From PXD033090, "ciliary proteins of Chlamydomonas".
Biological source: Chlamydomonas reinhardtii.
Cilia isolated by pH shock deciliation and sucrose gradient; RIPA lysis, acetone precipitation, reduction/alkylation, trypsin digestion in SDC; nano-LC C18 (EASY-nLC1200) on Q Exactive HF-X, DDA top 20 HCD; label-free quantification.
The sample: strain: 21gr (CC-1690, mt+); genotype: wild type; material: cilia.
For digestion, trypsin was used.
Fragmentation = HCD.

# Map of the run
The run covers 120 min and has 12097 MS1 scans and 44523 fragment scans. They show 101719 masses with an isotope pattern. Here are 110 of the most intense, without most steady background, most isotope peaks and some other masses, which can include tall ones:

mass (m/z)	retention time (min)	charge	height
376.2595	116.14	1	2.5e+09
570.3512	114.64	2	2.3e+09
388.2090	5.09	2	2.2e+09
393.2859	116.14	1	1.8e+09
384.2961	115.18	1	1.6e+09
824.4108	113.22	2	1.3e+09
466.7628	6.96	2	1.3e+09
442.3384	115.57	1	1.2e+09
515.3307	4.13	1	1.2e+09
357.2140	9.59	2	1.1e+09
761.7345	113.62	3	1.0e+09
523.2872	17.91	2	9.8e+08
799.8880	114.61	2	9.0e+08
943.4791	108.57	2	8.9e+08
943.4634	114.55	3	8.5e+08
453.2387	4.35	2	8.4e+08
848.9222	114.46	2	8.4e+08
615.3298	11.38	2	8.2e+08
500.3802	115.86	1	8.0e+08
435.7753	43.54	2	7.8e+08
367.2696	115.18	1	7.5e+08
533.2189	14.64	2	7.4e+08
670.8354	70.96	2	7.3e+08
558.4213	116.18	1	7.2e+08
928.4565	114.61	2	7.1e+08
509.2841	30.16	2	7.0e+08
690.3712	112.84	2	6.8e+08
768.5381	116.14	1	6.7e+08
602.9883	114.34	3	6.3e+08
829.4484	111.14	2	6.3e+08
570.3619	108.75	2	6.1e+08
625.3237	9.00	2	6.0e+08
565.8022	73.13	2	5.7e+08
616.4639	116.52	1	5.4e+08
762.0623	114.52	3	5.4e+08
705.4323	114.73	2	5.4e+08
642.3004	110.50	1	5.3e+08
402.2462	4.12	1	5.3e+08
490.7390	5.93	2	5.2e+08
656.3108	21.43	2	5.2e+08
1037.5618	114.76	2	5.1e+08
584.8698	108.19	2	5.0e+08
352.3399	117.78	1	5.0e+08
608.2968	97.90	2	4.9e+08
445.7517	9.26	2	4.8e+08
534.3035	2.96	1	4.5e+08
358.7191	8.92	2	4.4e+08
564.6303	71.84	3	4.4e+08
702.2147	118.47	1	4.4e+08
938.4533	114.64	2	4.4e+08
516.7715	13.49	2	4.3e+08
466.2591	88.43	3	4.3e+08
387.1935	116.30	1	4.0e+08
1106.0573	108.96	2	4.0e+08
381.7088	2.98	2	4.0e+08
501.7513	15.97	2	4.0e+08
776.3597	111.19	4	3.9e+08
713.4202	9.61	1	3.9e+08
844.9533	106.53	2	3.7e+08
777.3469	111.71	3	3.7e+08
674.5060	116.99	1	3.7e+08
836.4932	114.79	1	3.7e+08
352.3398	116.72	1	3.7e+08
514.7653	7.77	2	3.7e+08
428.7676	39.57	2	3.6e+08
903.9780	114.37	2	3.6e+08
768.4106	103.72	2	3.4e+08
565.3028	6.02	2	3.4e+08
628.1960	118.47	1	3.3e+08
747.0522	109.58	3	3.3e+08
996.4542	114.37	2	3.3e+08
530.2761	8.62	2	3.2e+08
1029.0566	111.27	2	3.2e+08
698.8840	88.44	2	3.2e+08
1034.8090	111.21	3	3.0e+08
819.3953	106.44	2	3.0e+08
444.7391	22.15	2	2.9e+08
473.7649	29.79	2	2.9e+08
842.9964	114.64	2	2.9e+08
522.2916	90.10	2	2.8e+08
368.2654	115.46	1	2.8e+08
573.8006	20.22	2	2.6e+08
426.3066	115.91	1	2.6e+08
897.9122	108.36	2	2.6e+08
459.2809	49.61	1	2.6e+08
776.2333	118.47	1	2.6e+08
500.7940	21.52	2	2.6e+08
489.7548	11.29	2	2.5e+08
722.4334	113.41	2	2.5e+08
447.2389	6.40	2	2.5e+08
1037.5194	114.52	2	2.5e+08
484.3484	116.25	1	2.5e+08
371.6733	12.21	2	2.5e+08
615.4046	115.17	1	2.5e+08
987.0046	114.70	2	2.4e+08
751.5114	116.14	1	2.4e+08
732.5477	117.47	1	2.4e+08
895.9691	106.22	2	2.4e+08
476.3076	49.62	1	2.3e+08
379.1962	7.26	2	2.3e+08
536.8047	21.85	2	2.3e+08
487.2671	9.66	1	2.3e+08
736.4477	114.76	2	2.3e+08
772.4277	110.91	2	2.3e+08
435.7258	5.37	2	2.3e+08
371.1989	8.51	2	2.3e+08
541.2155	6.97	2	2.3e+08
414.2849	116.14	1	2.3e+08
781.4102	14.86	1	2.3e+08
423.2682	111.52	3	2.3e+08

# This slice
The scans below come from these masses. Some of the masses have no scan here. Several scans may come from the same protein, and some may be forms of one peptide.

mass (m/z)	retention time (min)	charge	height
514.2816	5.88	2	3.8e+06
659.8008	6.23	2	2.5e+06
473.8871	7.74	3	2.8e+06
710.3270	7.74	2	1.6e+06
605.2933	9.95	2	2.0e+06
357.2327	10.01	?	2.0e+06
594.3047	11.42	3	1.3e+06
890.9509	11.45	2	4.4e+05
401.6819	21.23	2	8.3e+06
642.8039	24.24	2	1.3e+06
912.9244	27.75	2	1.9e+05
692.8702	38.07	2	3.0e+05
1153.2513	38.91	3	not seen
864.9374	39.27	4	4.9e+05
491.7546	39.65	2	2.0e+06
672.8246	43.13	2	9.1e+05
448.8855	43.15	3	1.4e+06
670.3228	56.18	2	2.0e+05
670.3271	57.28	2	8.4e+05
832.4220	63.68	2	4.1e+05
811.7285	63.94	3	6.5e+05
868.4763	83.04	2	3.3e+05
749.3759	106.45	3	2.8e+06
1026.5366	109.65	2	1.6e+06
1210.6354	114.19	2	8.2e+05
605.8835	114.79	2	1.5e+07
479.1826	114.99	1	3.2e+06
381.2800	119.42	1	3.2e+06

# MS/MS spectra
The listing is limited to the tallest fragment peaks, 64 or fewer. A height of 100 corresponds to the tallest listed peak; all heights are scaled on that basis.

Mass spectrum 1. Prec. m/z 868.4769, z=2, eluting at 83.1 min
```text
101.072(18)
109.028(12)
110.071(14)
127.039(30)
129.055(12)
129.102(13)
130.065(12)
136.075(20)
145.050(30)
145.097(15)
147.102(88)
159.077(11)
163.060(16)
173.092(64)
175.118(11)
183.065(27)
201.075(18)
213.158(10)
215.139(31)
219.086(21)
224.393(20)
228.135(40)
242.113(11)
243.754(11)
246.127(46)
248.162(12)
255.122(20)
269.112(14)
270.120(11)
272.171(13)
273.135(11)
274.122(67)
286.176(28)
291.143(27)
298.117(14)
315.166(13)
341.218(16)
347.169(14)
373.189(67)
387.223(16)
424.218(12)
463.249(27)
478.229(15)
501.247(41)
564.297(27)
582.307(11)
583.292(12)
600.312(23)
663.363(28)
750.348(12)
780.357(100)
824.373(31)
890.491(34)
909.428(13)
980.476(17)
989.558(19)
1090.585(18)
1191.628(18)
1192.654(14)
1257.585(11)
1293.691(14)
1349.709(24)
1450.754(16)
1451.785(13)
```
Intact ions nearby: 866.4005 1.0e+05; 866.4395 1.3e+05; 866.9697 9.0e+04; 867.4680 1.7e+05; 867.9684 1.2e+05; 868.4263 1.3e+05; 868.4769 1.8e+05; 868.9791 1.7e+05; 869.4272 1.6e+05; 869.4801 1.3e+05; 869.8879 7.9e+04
Likeliest peptide: TAITGTTTVNIVTSQTK - 99%
From: Uncharacterized protein (CHLRE_18g750047v5, A0A2K3CNK7)
Identified fragments:
immonium Q: 101.07
y1-18: 129.10
a2: 145.10
b2: 173.09
y2: 248.16
b3: 286.18
int(TVN): 315.17
b4: 387.22
y4: 463.25
y5: 564.30
y6: 663.36
y8: 890.49
y9: 989.56
y13: 1349.71
y14: 1450.75

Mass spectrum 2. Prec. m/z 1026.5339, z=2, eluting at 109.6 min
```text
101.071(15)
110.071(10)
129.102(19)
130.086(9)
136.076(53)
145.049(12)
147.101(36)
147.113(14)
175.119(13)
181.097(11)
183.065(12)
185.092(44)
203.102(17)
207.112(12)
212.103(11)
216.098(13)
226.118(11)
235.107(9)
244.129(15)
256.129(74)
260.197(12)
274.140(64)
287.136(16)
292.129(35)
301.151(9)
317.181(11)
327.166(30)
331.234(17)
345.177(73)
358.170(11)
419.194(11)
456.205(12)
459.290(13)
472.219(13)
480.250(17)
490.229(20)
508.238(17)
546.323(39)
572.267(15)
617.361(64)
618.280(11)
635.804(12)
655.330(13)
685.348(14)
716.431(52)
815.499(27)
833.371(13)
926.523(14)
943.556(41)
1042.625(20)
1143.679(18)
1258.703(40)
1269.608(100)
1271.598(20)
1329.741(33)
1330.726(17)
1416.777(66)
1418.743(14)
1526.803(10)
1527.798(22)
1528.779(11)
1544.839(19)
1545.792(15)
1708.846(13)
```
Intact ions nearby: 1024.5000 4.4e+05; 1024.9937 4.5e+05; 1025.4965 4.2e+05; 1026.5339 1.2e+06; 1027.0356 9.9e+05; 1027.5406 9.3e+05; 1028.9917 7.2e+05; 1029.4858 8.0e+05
Likeliest peptide: TTAAYQSADTVQVVASQALK - 99%
From: Uncharacterized protein (CHLRE_18g750047v5, A0A2K3CNK7)
Identified fragments:
immonium Q: 101.07
y1-18: 129.10
y1-17: 130.09
immonium Y: 136.08
y1: 147.11
b2-18: 185.09
b2: 203.10
int(AY-28): 207.11
int(QS): 216.10
int(TAA-18): 226.12
int(AY): 235.11
int(TAA): 244.13
b3-18: 256.13
y2: 260.20
b3: 274.14
int(QSA): 287.14
int(YQ): 292.13
a4: 317.18
b4-18: 327.17
y3: 331.23
b4: 345.18
int(ASQA): 358.17
y4: 459.29
b5-18: 490.23
b5: 508.24
y5: 546.32
y6: 617.36
y7: 716.43
y8: 815.50
y9-17: 926.52
y9: 943.56
y10: 1042.63
y11: 1143.68
y12: 1258.70
y13: 1329.74
y14: 1416.78
y15-18: 1526.80
y15-17: 1527.80
y15: 1544.84

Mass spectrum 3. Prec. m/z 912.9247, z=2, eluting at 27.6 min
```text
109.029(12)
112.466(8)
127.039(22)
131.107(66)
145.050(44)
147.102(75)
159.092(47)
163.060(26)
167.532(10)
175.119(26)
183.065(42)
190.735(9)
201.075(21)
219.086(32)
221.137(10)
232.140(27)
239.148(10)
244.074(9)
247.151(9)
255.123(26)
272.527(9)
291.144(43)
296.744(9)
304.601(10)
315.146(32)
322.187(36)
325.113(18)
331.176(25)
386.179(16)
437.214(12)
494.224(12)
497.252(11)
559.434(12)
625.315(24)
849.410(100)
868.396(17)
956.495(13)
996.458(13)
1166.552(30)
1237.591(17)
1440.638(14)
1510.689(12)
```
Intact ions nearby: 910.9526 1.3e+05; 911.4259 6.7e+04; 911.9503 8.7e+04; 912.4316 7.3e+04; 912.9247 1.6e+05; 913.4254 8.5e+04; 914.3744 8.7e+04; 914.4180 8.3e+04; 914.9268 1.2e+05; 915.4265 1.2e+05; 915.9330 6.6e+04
Likeliest peptide: AGWASDAGLQQDQQHGR - 99%
From: Cyclic nucleotide-binding domain-containing protein (CHLRE_08g367950v5, A0A2K3DH11)
Identified fragments:
immonium W: 159.09
y1: 175.12
y2: 232.14
b3: 315.15
b4: 386.18
y4: 497.25
y5: 625.32
y7: 868.40
y8: 996.46
y10: 1166.55
y11: 1237.59
y14: 1510.69

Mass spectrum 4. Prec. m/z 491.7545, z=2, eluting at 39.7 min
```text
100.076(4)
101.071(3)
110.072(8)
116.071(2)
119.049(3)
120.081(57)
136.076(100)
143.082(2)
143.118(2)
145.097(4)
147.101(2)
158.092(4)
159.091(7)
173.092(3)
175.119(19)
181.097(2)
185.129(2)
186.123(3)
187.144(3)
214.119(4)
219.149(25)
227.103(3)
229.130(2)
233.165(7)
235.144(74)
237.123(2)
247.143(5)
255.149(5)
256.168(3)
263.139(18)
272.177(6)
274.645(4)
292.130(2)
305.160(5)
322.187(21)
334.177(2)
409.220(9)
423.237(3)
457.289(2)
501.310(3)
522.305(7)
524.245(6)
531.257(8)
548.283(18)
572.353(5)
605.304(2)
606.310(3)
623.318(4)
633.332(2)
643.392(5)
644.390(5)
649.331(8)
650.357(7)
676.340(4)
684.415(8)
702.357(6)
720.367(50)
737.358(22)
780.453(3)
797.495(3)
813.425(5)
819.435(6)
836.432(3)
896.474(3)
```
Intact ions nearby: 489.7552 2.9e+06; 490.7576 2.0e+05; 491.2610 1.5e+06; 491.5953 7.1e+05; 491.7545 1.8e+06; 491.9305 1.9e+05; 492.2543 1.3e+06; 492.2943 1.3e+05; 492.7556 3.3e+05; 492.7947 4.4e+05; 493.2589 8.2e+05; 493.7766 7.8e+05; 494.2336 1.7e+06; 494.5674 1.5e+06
Likeliest peptide: YVATPEFR - 99%
From: Serine hydroxymethyltransferase (CHLRE_06g293950v5, A0A2K3DQH9)
Identified fragments:
immonium F: 120.08
immonium Y: 136.08
int(AT-28): 145.10
y1-17: 158.09
int(AT): 173.09
y1: 175.12
int(PE): 227.10
a2: 235.14
b2: 263.14
y4^2+: 274.65
y2-17: 305.16
y2: 322.19
b3: 334.18
y4-17: 531.26
y4: 548.28
y5: 649.33
y6-18: 702.36
y6: 720.37
y7: 819.44

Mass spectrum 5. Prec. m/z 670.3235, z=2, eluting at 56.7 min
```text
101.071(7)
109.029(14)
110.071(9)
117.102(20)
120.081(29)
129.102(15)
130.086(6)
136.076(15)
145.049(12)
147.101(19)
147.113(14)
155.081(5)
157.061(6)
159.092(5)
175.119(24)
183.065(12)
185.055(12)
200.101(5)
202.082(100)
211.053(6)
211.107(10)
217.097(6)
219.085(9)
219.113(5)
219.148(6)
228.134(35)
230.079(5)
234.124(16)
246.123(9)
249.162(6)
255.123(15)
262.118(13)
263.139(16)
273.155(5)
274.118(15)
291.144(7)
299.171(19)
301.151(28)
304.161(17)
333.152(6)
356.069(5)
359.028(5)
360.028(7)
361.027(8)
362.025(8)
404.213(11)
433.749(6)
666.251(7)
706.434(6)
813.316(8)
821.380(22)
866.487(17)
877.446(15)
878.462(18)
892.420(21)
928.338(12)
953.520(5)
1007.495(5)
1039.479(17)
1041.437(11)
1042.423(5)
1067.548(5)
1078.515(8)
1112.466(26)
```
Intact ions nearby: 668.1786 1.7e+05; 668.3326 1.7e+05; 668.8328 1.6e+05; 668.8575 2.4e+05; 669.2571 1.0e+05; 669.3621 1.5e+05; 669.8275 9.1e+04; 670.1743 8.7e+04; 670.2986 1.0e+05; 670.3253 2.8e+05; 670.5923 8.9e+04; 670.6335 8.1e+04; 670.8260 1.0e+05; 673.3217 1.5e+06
Likeliest peptide: SNVFAGC[Carbamidomethyl]SLAADK - 99%
From: Uncharacterized protein (CHLRE_18g750047v5, A0A2K3CNK7)
Identified fragments:
immonium F: 120.08
y1-18: 129.10
y1-17: 130.09
y1: 147.11
b2-17: 185.06
b2: 202.08
a3: 273.16
b3: 301.15
y4: 404.21
y8: 821.38
y9: 892.42
y10: 1039.48
Likely also present: VQALDFSC[Carbamidomethyl]DER (2+, m/z 670.30): y1 175.12, b2 228.13, b3 299.17, y2 304.16, y5 666.25, y6 813.32, y8 1041.44, y9 1112.47

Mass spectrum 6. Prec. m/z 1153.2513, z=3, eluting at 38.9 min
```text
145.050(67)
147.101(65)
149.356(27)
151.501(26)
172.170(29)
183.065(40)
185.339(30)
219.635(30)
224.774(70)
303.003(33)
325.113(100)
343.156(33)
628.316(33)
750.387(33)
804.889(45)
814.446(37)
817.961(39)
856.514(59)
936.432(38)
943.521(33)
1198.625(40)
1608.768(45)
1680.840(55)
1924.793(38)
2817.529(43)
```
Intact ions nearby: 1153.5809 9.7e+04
Likeliest peptide: LQHQQLHNQQPQQPAPEQQQQQAAAQQLGR via the M+1 peak - 60%
From: Cyclic nucleotide-binding domain-containing protein (CHLRE_08g367950v5, A0A2K3DH11), if the peptide is right
Identified fragments:
b10^2+: 628.32
b13^2+: 804.89
y8: 814.45
y11: 1198.63
b13: 1608.77
y15: 1680.84

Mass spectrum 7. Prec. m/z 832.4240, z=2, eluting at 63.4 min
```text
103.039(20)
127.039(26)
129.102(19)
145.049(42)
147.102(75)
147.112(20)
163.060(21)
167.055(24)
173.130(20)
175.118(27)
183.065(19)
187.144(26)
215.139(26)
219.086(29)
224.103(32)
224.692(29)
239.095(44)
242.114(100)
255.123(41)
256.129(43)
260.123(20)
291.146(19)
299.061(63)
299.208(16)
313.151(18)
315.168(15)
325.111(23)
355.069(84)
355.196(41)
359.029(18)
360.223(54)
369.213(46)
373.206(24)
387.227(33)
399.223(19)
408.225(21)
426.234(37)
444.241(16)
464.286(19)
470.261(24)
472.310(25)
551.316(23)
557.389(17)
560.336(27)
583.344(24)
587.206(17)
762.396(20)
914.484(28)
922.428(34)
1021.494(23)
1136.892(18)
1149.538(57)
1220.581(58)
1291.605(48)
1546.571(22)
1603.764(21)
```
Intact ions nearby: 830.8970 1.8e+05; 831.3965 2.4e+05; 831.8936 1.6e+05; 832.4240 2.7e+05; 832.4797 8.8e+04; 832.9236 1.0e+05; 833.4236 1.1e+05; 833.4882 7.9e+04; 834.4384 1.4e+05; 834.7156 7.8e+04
Likeliest peptide: ASTLAAGAVC[Carbamidomethyl]SDTVNVK - 99%
From: Uncharacterized protein (CHLRE_18g750047v5, A0A2K3CNK7)
Identified fragments:
y1-18: 129.10
y1: 147.11
b3-18: 242.11
b3: 260.12
b4-18: 355.20
y3: 360.22
b4: 373.21
b5-18: 426.23
b5: 444.24
y5: 560.34
y7: 762.40
y8: 922.43
y9: 1021.49
y11: 1149.54
y12: 1220.58
y13: 1291.61

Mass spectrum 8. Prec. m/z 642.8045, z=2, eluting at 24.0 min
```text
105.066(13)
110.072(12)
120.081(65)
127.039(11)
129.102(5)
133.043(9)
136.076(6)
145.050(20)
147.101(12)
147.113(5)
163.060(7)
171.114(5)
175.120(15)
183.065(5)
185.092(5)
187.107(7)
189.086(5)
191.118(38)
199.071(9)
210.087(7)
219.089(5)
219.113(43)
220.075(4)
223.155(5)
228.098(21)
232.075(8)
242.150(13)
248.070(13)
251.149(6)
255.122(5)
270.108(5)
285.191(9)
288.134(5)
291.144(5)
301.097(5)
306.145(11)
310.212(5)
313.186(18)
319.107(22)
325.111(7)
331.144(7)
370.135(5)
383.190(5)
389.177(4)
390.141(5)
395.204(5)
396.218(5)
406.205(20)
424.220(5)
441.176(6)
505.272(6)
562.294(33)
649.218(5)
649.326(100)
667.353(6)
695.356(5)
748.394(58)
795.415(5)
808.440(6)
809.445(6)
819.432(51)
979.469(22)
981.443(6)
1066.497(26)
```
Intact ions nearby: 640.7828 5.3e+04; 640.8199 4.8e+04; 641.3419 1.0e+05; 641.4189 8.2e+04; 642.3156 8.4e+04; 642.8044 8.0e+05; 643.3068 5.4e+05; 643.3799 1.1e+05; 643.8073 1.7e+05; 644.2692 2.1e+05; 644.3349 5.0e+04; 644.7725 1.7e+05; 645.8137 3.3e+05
Likeliest peptide: FASC[Carbamidomethyl]AVSGVSSGR - 99%
From: Uncharacterized protein (CHLRE_18g750047v5, A0A2K3CNK7)
Identified fragments:
immonium F: 120.08
immonium C(cam): 133.04
int(AV): 171.11
y1: 175.12
int(VS): 187.11
a2: 191.12
b2: 219.11
int(SC[Carbamidomethyl]-28): 220.08
int(C[Carbamidomethyl]A): 232.08
int(SC[Carbamidomethyl]): 248.07
b3-18: 288.13
int(ASC[Carbamidomethyl]-18): 301.10
b3: 306.15
int(ASC[Carbamidomethyl]): 319.11
int(C[Carbamidomethyl]AV): 331.14
y4-17: 389.18
int(ASC[Carbamidomethyl]A): 390.14
y4: 406.21
y5: 505.27
y6: 562.29
y7: 649.33
y8: 748.39
y9: 819.43
y10: 979.47
y11: 1066.50

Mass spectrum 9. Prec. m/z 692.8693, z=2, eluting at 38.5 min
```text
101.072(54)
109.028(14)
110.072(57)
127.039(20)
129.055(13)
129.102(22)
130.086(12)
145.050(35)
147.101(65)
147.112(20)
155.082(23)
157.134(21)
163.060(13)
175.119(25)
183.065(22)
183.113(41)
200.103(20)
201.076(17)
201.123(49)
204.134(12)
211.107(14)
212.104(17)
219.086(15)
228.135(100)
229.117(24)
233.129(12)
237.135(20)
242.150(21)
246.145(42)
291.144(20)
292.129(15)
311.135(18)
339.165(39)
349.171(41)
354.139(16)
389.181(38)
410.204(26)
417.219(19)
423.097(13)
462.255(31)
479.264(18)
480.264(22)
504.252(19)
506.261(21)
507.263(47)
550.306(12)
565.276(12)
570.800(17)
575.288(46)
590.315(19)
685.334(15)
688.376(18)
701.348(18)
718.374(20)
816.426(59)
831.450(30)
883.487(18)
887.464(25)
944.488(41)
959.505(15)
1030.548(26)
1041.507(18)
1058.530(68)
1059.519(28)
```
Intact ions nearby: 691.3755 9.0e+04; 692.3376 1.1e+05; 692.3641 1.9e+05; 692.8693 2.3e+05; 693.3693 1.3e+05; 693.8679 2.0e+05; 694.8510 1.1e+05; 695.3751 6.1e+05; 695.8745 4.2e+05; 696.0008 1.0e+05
Likeliest peptide: AGVVNGAGAIASAGNR - 99%
From: Uncharacterized protein (CHLRE_18g750047v5, A0A2K3CNK7)
Identified fragments:
a2: 101.07
y1: 175.12
int(AGA): 200.10
b3: 228.14
int(GAI): 242.15
y4: 417.22
y5: 504.25
y6: 575.29
y7: 688.38
y9: 816.43
y10: 887.46
y11: 944.49
y12-17: 1041.51
y12: 1058.53

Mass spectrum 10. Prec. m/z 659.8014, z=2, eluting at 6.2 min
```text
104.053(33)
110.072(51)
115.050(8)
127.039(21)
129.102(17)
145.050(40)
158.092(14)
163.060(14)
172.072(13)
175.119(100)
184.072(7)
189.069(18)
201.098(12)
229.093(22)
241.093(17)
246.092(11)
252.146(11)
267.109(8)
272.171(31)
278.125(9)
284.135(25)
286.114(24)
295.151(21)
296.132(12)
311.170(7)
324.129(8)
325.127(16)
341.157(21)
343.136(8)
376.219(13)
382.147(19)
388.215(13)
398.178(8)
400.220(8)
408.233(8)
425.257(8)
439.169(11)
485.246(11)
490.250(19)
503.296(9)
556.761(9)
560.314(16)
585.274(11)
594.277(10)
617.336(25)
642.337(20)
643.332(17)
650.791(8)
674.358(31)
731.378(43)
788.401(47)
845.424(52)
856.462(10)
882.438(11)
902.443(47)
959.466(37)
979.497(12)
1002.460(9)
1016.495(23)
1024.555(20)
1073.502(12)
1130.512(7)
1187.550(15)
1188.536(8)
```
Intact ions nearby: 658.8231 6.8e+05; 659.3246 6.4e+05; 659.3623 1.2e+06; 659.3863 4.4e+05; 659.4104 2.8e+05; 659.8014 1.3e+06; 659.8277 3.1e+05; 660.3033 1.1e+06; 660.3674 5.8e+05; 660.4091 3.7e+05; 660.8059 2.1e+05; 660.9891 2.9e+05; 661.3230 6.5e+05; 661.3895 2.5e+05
Likeliest peptide: MGGGGGGGGGGGGGGTLR - 99%
From: Cyclic nucleotide-binding domain-containing protein (CHLRE_08g367950v5, A0A2K3DH11)
Identified fragments:
immonium M: 104.05
int(GG): 115.05
y1-17: 158.09
int(GGG): 172.07
y1: 175.12
b2: 189.07
int(GGGG): 229.09
b3: 246.09
y5: 503.30
y16-18^2+: 556.76
y6: 560.31
y17-18^2+: 585.27
y17^2+: 594.28
y7: 617.34
precursor-18^2+: 650.79
y8: 674.36
y9: 731.38
y10: 788.40
y11: 845.42
y12: 902.44
y13: 959.47
y14: 1016.50
y15: 1073.50
y17: 1187.55

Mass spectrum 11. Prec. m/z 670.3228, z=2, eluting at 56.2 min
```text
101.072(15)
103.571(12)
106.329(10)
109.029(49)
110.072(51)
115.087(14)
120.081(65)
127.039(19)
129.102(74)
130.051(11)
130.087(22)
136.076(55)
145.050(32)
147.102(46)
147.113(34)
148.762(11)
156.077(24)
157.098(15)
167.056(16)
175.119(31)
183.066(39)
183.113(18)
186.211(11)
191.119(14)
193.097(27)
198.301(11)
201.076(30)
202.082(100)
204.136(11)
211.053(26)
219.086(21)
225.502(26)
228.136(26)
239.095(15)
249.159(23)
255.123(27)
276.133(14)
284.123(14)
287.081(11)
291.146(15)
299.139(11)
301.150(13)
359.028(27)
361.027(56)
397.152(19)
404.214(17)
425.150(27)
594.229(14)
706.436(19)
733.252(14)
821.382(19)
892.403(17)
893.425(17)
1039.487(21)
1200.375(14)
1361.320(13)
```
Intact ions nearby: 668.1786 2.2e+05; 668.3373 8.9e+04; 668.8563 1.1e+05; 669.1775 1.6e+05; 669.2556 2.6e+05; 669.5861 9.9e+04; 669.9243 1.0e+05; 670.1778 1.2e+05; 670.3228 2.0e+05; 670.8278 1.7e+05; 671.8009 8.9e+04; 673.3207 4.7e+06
Same precursor as scan 5. Recurring here: that scan's b2, b3, y1, y4, y8 and y10.
Likeliest peptide: SNVFAGC[Carbamidomethyl]SLAADK - 99%
From: Uncharacterized protein (CHLRE_18g750047v5, A0A2K3CNK7)
Identified fragments:
immonium F: 120.08
y1-18: 129.10
y1-17: 130.09
y1: 147.11
b2: 202.08
int(FAG): 276.13
b3-17: 284.12
b3: 301.15
y4: 404.21
y8: 821.38
y10: 1039.49

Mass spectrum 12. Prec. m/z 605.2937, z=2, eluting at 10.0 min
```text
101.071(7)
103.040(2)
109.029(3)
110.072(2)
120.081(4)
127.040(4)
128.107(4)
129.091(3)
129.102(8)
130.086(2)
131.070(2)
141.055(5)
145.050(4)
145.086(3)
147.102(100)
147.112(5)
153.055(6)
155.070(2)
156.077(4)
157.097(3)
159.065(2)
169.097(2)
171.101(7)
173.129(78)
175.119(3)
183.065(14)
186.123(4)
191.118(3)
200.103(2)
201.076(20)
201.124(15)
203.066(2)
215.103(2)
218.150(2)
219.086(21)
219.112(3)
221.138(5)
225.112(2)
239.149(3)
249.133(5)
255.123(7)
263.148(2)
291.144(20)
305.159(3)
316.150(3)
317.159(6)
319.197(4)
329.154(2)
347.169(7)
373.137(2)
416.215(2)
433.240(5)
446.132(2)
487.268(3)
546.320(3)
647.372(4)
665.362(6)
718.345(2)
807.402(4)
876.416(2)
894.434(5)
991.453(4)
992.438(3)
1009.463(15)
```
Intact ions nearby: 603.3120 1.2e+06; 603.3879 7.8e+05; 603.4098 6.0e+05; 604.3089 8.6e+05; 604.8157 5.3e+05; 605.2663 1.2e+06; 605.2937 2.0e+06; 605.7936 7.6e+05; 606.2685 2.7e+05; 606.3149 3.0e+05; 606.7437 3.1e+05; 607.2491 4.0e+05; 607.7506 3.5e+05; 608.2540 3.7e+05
Likeliest peptide: TVDSC[Carbamidomethyl]TLNTAK - 99%
From: Uncharacterized protein (CHLRE_18g750047v5, A0A2K3CNK7)
Identified fragments:
y1-18: 129.10
y1-17: 130.09
y1: 147.11
a2: 173.13
b2: 201.12
y2: 218.15
b3: 316.15
y3: 319.20
y4-17: 416.22
y4: 433.24
y5: 546.32
y6: 647.37
y7: 807.40
y8-18: 876.42
y8: 894.43
y9-18: 991.45
b9: 992.44
y9: 1009.46

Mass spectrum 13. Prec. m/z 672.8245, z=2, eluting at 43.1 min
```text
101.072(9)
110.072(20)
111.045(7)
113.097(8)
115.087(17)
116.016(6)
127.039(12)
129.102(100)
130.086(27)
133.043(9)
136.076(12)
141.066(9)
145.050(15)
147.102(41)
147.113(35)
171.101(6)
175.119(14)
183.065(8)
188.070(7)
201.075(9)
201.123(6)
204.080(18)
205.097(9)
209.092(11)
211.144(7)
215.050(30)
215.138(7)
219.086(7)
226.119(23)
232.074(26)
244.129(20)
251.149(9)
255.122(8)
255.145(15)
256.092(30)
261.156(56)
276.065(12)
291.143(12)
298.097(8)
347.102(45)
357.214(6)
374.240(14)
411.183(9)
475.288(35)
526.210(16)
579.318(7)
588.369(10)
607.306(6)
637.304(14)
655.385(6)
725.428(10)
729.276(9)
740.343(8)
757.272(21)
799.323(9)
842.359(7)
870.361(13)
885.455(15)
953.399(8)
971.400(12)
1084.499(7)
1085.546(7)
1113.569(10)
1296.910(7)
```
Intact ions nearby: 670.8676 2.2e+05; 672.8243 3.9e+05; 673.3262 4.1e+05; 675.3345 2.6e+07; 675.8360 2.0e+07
Likeliest peptide: AC[Carbamidomethyl]DLC[Carbamidomethyl]HITLNK - 99%
From: Serine hydroxymethyltransferase (CHLRE_06g293950v5, A0A2K3DQH9)
Identified fragments:
immonium H: 110.07
y1-18: 129.10
y1-17: 130.09
immonium C(cam): 133.04
y1: 147.11
a2: 204.08
int(IT): 215.14
b2: 232.07
y2-17: 244.13
int(HI): 251.15
y2: 261.16
int(C[Carbamidomethyl]D): 276.07
int(C[Carbamidomethyl]H): 298.10
b3: 347.10
y3-17: 357.21
y3: 374.24
int(LC[Carbamidomethyl]H): 411.18
y4: 475.29
int(DLC[Carbamidomethyl]H): 526.21
y5: 588.37
y10^2+: 637.30
y6: 725.43
a6: 729.28
b6: 757.27
a7: 842.36
b7: 870.36
y7: 885.46
b8-18: 953.40
b8: 971.40
b9: 1084.50
y9: 1113.57

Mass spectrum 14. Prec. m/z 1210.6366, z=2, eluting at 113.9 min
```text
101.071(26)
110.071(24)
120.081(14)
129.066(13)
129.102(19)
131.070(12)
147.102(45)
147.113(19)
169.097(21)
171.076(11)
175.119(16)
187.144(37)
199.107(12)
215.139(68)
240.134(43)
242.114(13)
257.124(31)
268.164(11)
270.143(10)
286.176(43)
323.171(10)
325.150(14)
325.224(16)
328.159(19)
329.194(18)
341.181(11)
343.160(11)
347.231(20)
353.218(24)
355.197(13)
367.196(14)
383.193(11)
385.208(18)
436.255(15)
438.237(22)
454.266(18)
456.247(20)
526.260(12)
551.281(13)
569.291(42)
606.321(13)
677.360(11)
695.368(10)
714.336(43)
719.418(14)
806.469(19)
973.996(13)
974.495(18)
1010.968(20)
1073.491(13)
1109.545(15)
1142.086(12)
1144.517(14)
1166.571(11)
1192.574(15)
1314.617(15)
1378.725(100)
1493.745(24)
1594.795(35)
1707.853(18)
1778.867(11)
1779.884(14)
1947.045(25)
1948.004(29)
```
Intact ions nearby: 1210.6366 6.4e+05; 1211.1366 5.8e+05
Likeliest peptide: TLASTPAALTDPTC[Carbamidomethyl]TLSGTTLTVK - 90%
From: Uncharacterized protein (CHLRE_18g750047v5, A0A2K3CNK7)
Identified fragments:
y1-18: 129.10
y1: 147.11
a2: 187.14
b2: 215.14
int(PAA): 240.13
b3-18: 268.16
int(TPA): 270.14
b3: 286.18
int(TPAA): 341.18
y3: 347.23
int(PAAL): 353.22
b4-18: 355.20
int(PAALT): 454.27
b5-18: 456.25
int(PAALTD): 569.29
b8-18: 695.37
y7: 719.42
y8: 806.47
y19^2+: 974.00
y19^2+ iso1: 974.50
y13: 1378.73
y14: 1493.75
y15: 1594.80
y16: 1707.85
y19: 1947.05

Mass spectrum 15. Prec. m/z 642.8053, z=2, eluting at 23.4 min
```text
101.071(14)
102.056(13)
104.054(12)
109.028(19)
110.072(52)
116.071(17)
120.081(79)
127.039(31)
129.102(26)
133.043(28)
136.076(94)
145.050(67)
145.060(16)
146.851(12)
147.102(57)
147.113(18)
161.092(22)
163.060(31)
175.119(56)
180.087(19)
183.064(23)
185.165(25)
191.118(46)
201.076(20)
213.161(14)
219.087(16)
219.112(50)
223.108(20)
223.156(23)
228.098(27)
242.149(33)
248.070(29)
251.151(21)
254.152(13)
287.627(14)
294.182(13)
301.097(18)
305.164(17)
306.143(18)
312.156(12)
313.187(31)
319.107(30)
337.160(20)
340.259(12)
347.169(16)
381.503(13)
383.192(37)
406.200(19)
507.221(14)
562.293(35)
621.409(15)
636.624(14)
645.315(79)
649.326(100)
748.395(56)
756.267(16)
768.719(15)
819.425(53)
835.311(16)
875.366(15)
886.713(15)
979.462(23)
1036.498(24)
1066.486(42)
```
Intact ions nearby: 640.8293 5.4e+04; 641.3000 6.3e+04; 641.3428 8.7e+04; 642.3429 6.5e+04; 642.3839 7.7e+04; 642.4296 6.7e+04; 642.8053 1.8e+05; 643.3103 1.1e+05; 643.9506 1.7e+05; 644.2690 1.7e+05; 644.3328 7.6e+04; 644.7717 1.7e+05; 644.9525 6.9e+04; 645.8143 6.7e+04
The same precursor as scan 8. The peaks in common include that scan's y1, y4, y6, y7, y8, y9, y10 and y11.
Likeliest peptide: FASC[Carbamidomethyl]AVSGVSSGR - 99%
From: Uncharacterized protein (CHLRE_18g750047v5, A0A2K3CNK7)
Identified fragments:
immonium F: 120.08
immonium C(cam): 133.04
y1: 175.12
a2: 191.12
b2: 219.11
int(ASC[Carbamidomethyl]-18): 301.10
b3: 306.14
int(ASC[Carbamidomethyl]): 319.11
y4: 406.20
y6: 562.29
y7: 649.33
y8: 748.40
y9: 819.43
y10: 979.46
y11: 1066.49

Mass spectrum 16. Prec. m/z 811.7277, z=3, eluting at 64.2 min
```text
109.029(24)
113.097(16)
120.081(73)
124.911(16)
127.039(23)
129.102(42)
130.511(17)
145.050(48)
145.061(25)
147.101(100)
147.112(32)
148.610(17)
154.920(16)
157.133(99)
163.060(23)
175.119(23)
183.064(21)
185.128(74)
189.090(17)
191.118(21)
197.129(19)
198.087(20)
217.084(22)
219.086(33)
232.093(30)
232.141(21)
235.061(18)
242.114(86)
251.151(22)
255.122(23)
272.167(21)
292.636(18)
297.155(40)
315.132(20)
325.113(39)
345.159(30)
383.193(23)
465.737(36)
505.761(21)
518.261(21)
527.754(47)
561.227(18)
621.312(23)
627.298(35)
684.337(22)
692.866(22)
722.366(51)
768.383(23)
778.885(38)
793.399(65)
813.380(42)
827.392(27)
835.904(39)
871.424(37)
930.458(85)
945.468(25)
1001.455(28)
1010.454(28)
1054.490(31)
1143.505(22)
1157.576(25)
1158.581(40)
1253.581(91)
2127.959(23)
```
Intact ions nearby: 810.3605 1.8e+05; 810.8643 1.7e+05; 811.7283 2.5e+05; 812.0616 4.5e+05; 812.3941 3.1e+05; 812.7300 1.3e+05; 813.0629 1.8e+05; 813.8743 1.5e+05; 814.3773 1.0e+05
Likeliest peptide: LASGSEFANGDQVNIHATTNTGTK - 90%
From: Uncharacterized protein (CHLRE_18g750047v5, A0A2K3CNK7)
Identified fragments:
immonium F: 120.08
y1-18: 129.10
y1: 147.11
a2: 157.13
b2: 185.13
int(SGS): 232.09
y9^2+: 465.74
y6: 621.31
y13-17^2+: 684.34
y13^2+: 692.87
y7: 722.37
y15^2+: 778.89
y8: 793.40
y16-17^2+: 827.39
y16^2+: 835.90
y17^2+: 871.42
y9: 930.46
y11: 1157.58

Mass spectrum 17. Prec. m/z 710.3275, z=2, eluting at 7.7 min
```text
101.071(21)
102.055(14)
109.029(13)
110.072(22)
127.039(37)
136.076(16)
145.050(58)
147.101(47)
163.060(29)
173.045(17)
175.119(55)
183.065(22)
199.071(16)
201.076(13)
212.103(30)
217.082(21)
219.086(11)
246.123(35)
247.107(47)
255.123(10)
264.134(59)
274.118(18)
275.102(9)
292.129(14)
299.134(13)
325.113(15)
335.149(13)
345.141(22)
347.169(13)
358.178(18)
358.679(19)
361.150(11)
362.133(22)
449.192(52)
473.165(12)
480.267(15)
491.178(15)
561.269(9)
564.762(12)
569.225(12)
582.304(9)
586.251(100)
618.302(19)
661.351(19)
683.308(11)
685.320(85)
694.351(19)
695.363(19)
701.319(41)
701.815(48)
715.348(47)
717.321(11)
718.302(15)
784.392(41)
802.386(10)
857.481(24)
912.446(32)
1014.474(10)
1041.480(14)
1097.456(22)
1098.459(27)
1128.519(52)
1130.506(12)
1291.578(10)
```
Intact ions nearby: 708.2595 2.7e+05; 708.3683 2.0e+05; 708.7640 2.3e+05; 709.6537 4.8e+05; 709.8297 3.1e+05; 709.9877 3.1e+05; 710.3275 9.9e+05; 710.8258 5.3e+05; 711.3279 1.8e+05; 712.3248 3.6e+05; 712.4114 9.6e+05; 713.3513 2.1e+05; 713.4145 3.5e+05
Likeliest peptide: QYSEQVVHNC[Carbamidomethyl]R - 99%
From: Serine hydroxymethyltransferase (CHLRE_06g293950v5, A0A2K3DQH9)
Identified fragments:
a1: 101.07
immonium E: 102.06
immonium H: 110.07
immonium Y: 136.08
y1: 175.12
int(SE-18): 199.07
int(SE): 217.08
a2: 264.13
b2-18: 274.12
b2-17: 275.10
b2: 292.13
y2: 335.15
int(SEQ): 345.14
b3-18: 361.15
b3-17: 362.13
y3: 449.19
b4-17: 491.18
y9^2+: 564.76
y4-17: 569.23
y4: 586.25
y5: 685.32
precursor-18^2+: 701.32
precursor-17^2+: 701.82
b6-18: 717.32
b6-17: 718.30
y6: 784.39
y7: 912.45
y8: 1041.48
y9: 1128.52
y10: 1291.58

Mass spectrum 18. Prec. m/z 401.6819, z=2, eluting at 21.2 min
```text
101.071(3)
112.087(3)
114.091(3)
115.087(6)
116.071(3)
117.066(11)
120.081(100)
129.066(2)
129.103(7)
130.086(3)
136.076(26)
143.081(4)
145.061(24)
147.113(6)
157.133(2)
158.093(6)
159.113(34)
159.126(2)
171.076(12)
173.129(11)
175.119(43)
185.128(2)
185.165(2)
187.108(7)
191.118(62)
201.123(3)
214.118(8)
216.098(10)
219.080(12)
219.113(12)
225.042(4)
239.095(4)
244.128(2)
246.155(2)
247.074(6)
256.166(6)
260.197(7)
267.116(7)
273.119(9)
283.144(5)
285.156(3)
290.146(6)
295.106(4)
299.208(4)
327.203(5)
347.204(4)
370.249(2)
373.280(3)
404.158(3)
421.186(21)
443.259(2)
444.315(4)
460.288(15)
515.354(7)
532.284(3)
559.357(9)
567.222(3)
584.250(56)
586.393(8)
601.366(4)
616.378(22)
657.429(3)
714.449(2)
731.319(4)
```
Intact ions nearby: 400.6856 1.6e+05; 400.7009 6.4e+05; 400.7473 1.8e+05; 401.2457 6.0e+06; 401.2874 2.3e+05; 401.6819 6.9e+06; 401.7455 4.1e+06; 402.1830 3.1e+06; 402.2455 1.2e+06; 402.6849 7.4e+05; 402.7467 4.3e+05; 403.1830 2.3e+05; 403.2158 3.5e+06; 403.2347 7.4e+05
Likeliest peptide: unknown
A peptide near this m/z would explain some peaks: SGAAAALLK (2+, m/z 401.25): b2 145.06, y1 147.11, b3 216.10, y2 260.20, y3 373.28, y4 444.32, y5 515.35, y6 586.39, y7 657.43, y8 714.45

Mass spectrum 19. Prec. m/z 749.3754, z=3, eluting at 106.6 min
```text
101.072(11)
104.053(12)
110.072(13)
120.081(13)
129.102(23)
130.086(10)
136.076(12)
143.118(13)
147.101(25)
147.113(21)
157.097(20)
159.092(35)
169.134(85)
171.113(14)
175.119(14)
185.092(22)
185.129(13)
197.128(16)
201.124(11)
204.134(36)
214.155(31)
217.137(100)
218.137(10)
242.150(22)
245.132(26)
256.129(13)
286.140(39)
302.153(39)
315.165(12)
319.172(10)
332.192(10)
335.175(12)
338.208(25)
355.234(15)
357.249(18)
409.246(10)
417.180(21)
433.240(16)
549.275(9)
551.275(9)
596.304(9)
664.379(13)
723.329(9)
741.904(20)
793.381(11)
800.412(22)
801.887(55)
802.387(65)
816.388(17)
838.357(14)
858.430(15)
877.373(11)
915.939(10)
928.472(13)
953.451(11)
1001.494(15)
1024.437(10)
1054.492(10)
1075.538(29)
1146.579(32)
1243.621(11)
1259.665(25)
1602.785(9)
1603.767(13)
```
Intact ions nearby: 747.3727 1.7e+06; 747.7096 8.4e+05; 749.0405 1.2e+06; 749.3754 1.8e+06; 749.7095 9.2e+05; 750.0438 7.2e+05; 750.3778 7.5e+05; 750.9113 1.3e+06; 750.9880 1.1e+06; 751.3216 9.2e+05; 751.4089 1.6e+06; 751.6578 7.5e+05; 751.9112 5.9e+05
Likeliest peptide: IMGLDLPSGGHLTHGYYTQGK via the M+1 peak - 99%
From: Serine hydroxymethyltransferase (CHLRE_06g293950v5, A0A2K3DQH9)
Identified fragments:
immonium Q: 101.07
immonium M: 104.05
immonium H: 110.07
y1-18: 129.10
y1-17: 130.09
immonium Y: 136.08
y1: 147.11
y2: 204.13
a2: 217.14
b2: 245.13
int(GLD): 286.14
b3: 302.15
y3-17: 315.17
y3: 332.19
int(MGLD): 417.18
y4: 433.24
int(PSGGHL): 549.28
y5: 596.30
y15-17^2+: 793.38
y15^2+: 801.89
y15^2+ iso1: 802.39
y7: 816.39
y16^2+: 858.43
y17^2+: 915.94
y8: 953.45
y9: 1054.49

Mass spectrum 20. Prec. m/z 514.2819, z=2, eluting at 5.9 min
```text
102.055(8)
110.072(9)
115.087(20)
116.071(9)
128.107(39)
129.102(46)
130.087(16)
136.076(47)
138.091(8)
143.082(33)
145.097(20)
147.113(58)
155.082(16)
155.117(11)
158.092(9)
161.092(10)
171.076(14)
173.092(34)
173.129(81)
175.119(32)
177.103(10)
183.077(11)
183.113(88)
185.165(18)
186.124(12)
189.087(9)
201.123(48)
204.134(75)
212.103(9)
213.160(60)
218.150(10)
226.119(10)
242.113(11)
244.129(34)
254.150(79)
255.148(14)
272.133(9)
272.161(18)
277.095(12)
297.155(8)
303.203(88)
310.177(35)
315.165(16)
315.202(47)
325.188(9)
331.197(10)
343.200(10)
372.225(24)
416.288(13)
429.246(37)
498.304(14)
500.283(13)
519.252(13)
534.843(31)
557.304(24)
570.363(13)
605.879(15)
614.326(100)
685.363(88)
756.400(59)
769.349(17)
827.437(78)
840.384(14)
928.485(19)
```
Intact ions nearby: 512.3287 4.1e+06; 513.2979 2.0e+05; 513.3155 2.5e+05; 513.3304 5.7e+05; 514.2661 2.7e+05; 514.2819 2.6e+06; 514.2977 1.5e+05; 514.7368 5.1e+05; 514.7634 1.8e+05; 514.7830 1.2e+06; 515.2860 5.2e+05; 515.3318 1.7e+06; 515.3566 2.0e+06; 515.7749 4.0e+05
Likeliest peptide: VTAAAGGAGGPAK - 99%
From: Cyclic nucleotide-binding domain-containing protein (CHLRE_08g367950v5, A0A2K3DH11)
Identified fragments:
int(AA-28): 115.09
y1-18: 129.10
y1-17: 130.09
int(AA): 143.08
int(TA-28): 145.10
y1: 147.11
int(GP): 155.08
int(TA): 173.09
a2: 173.13
b2-18: 183.11
b2: 201.12
int(GGP): 212.10
y2: 218.15
int(GPA): 226.12
int(TAA): 244.13
b3-18: 254.15
b3: 272.16
int(TAAA): 315.17
y3: 315.20
b4-18: 325.19
b4: 343.20
y4: 372.23
y5: 429.25
y6: 500.28
y7: 557.30
y8: 614.33
y9: 685.36
y10: 756.40
y11: 827.44
y12: 928.49

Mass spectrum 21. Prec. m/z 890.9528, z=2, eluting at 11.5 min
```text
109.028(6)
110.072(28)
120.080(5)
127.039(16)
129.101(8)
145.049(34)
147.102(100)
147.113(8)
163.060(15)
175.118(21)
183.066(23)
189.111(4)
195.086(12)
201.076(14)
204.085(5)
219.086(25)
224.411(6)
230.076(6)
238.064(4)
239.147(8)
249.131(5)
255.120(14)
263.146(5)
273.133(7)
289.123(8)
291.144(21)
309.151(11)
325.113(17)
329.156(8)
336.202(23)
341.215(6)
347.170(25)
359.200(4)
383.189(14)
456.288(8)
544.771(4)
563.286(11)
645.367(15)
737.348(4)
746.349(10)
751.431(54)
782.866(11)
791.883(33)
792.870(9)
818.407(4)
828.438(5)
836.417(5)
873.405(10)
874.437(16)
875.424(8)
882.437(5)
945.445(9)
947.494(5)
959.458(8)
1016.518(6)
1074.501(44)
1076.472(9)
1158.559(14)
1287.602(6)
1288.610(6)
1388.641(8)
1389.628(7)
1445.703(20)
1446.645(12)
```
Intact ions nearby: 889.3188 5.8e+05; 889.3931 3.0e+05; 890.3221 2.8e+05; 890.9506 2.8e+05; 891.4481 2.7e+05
Likeliest peptide: VVHGTEGGVAGTAAGASPSR - 90%
From: Cyclic nucleotide-binding domain-containing protein (CHLRE_08g367950v5, A0A2K3DH11)
Identified fragments:
immonium H: 110.07
y1: 175.12
b3: 336.20
y3: 359.20
b8: 737.35
y18-18^2+: 782.87
y18^2+: 791.88
b9-18: 818.41
b9: 836.42
y10: 874.44
precursor-17^2+: 882.44
y17: 1445.70

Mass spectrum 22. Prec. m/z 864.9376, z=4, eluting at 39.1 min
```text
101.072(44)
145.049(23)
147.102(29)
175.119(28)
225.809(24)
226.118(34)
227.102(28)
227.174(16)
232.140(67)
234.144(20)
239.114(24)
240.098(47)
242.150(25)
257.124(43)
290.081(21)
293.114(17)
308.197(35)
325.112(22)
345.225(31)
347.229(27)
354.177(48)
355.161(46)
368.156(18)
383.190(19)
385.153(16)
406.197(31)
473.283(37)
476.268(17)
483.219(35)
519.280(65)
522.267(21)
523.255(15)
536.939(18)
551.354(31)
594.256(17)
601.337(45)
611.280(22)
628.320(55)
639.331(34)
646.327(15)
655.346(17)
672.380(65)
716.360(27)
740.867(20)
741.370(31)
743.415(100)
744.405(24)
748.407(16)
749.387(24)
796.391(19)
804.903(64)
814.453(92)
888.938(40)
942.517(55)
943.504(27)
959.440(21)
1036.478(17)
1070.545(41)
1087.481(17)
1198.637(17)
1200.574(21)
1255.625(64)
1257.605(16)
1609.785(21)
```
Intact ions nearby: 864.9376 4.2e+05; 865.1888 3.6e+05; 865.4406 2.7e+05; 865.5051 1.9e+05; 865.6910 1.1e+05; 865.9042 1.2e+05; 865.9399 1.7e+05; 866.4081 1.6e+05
Likeliest peptide: LQHQQLHNQQPQQPAPEQQQQQAAAQQLGR - 99%
From: Cyclic nucleotide-binding domain-containing protein (CHLRE_08g367950v5, A0A2K3DH11)
Identified fragments:
immonium Q: 101.07
y1: 175.12
int(QP): 226.12
int(PE): 227.10
y2: 232.14
b2: 242.15
int(QQ): 257.12
y3: 345.23
int(QQP): 354.18
int(PEQ): 355.16
y4: 473.28
int(PEQQ): 483.22
int(PQQPA): 522.27
int(PAPEQ): 523.26
b13^3+: 536.94
y5: 601.34
int(PEQQQ): 611.28
b10^2+: 628.32
y6-17: 655.35
y6: 672.38
b12^2+: 740.87
b12^2+ iso1: 741.37
y7: 743.42
b6: 748.41
b20^3+: 796.39
b13^2+: 804.90
y8: 814.45
b15^2+: 888.94
y9: 942.52
y11: 1198.64
b10: 1255.63

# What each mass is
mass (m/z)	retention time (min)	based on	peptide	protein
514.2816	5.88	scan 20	VTAAAGGAGGPAK	Cyclic nucleotide-binding domain-containing protein (A0A2K3DH11)
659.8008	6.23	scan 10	MGGGGGGGGGGGGGGTLR	Cyclic nucleotide-binding domain-containing protein (A0A2K3DH11)
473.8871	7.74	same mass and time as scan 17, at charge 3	QYSEQVVHNC[Carbamidomethyl]R	Serine hydroxymethyltransferase (A0A2K3DQH9)
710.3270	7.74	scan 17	QYSEQVVHNC[Carbamidomethyl]R	Serine hydroxymethyltransferase (A0A2K3DQH9)
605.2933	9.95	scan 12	TVDSC[Carbamidomethyl]TLNTAK	Uncharacterized protein (A0A2K3CNK7)
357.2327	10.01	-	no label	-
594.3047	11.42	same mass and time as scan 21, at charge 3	VVHGTEGGVAGTAAGASPSR	Cyclic nucleotide-binding domain-containing protein (A0A2K3DH11)
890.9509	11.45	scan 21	VVHGTEGGVAGTAAGASPSR	Cyclic nucleotide-binding domain-containing protein (A0A2K3DH11)
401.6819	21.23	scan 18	no label	-
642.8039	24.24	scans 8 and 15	FASC[Carbamidomethyl]AVSGVSSGR	Uncharacterized protein (A0A2K3CNK7)
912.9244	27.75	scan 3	AGWASDAGLQQDQQHGR	Cyclic nucleotide-binding domain-containing protein (A0A2K3DH11)
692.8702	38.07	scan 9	AGVVNGAGAIASAGNR	Uncharacterized protein (A0A2K3CNK7)
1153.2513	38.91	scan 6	LQHQQLHNQQPQQPAPEQQQQQAAAQQLGR via the M+1 peak (uncertain)	Cyclic nucleotide-binding domain-containing protein (A0A2K3DH11), if the peptide is right
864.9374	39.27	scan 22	LQHQQLHNQQPQQPAPEQQQQQAAAQQLGR	Cyclic nucleotide-binding domain-containing protein (A0A2K3DH11)
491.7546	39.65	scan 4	YVATPEFR	Serine hydroxymethyltransferase (A0A2K3DQH9)
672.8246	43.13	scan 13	AC[Carbamidomethyl]DLC[Carbamidomethyl]HITLNK	Serine hydroxymethyltransferase (A0A2K3DQH9)
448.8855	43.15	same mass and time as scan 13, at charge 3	AC[Carbamidomethyl]DLC[Carbamidomethyl]HITLNK	Serine hydroxymethyltransferase (A0A2K3DQH9)
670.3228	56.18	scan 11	SNVFAGC[Carbamidomethyl]SLAADK	Uncharacterized protein (A0A2K3CNK7)
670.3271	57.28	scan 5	SNVFAGC[Carbamidomethyl]SLAADK	Uncharacterized protein (A0A2K3CNK7)
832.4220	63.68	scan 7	ASTLAAGAVC[Carbamidomethyl]SDTVNVK	Uncharacterized protein (A0A2K3CNK7)
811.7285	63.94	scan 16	LASGSEFANGDQVNIHATTNTGTK	Uncharacterized protein (A0A2K3CNK7)
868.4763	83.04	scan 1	TAITGTTTVNIVTSQTK	Uncharacterized protein (A0A2K3CNK7)
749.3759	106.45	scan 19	IMGLDLPSGGHLTHGYYTQGK via the M+1 peak	Serine hydroxymethyltransferase (A0A2K3DQH9)
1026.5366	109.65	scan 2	TTAAYQSADTVQVVASQALK	Uncharacterized protein (A0A2K3CNK7)
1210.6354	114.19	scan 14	TLASTPAALTDPTC[Carbamidomethyl]TLSGTTLTVK	Uncharacterized protein (A0A2K3CNK7)
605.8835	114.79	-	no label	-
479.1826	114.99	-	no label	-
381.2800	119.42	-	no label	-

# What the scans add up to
- Scans 1, 2, 5, 7, 8, 9, 11, 12, 14, 15 and 16: 9 peptides of Uncharacterized protein (CHLRE_18g750047v5, A0A2K3CNK7). These scans cover residues 1021-1031, 1346-1358, 1479-1495, 1873-1889, 2436-2448, 2690-2709, 2777-2792, 3042-3065 and 3295-3318 of its 4534 residues.
- Scans 3, 10, 20, 21 and 22: 5 peptides of Cyclic nucleotide-binding domain-containing protein (CHLRE_08g367950v5, A0A2K3DH11). These scans cover residues 343-355, 964-980, 1255-1284 and 1473-1510 of its 1528 residues. Scan 6 may belong here too.
- Scans 4, 13, 17 and 19: 4 peptides of Serine hydroxymethyltransferase (CHLRE_06g293950v5, A0A2K3DQH9). These scans cover residues 140-160, 323-341 and 381-391 of its 488 residues.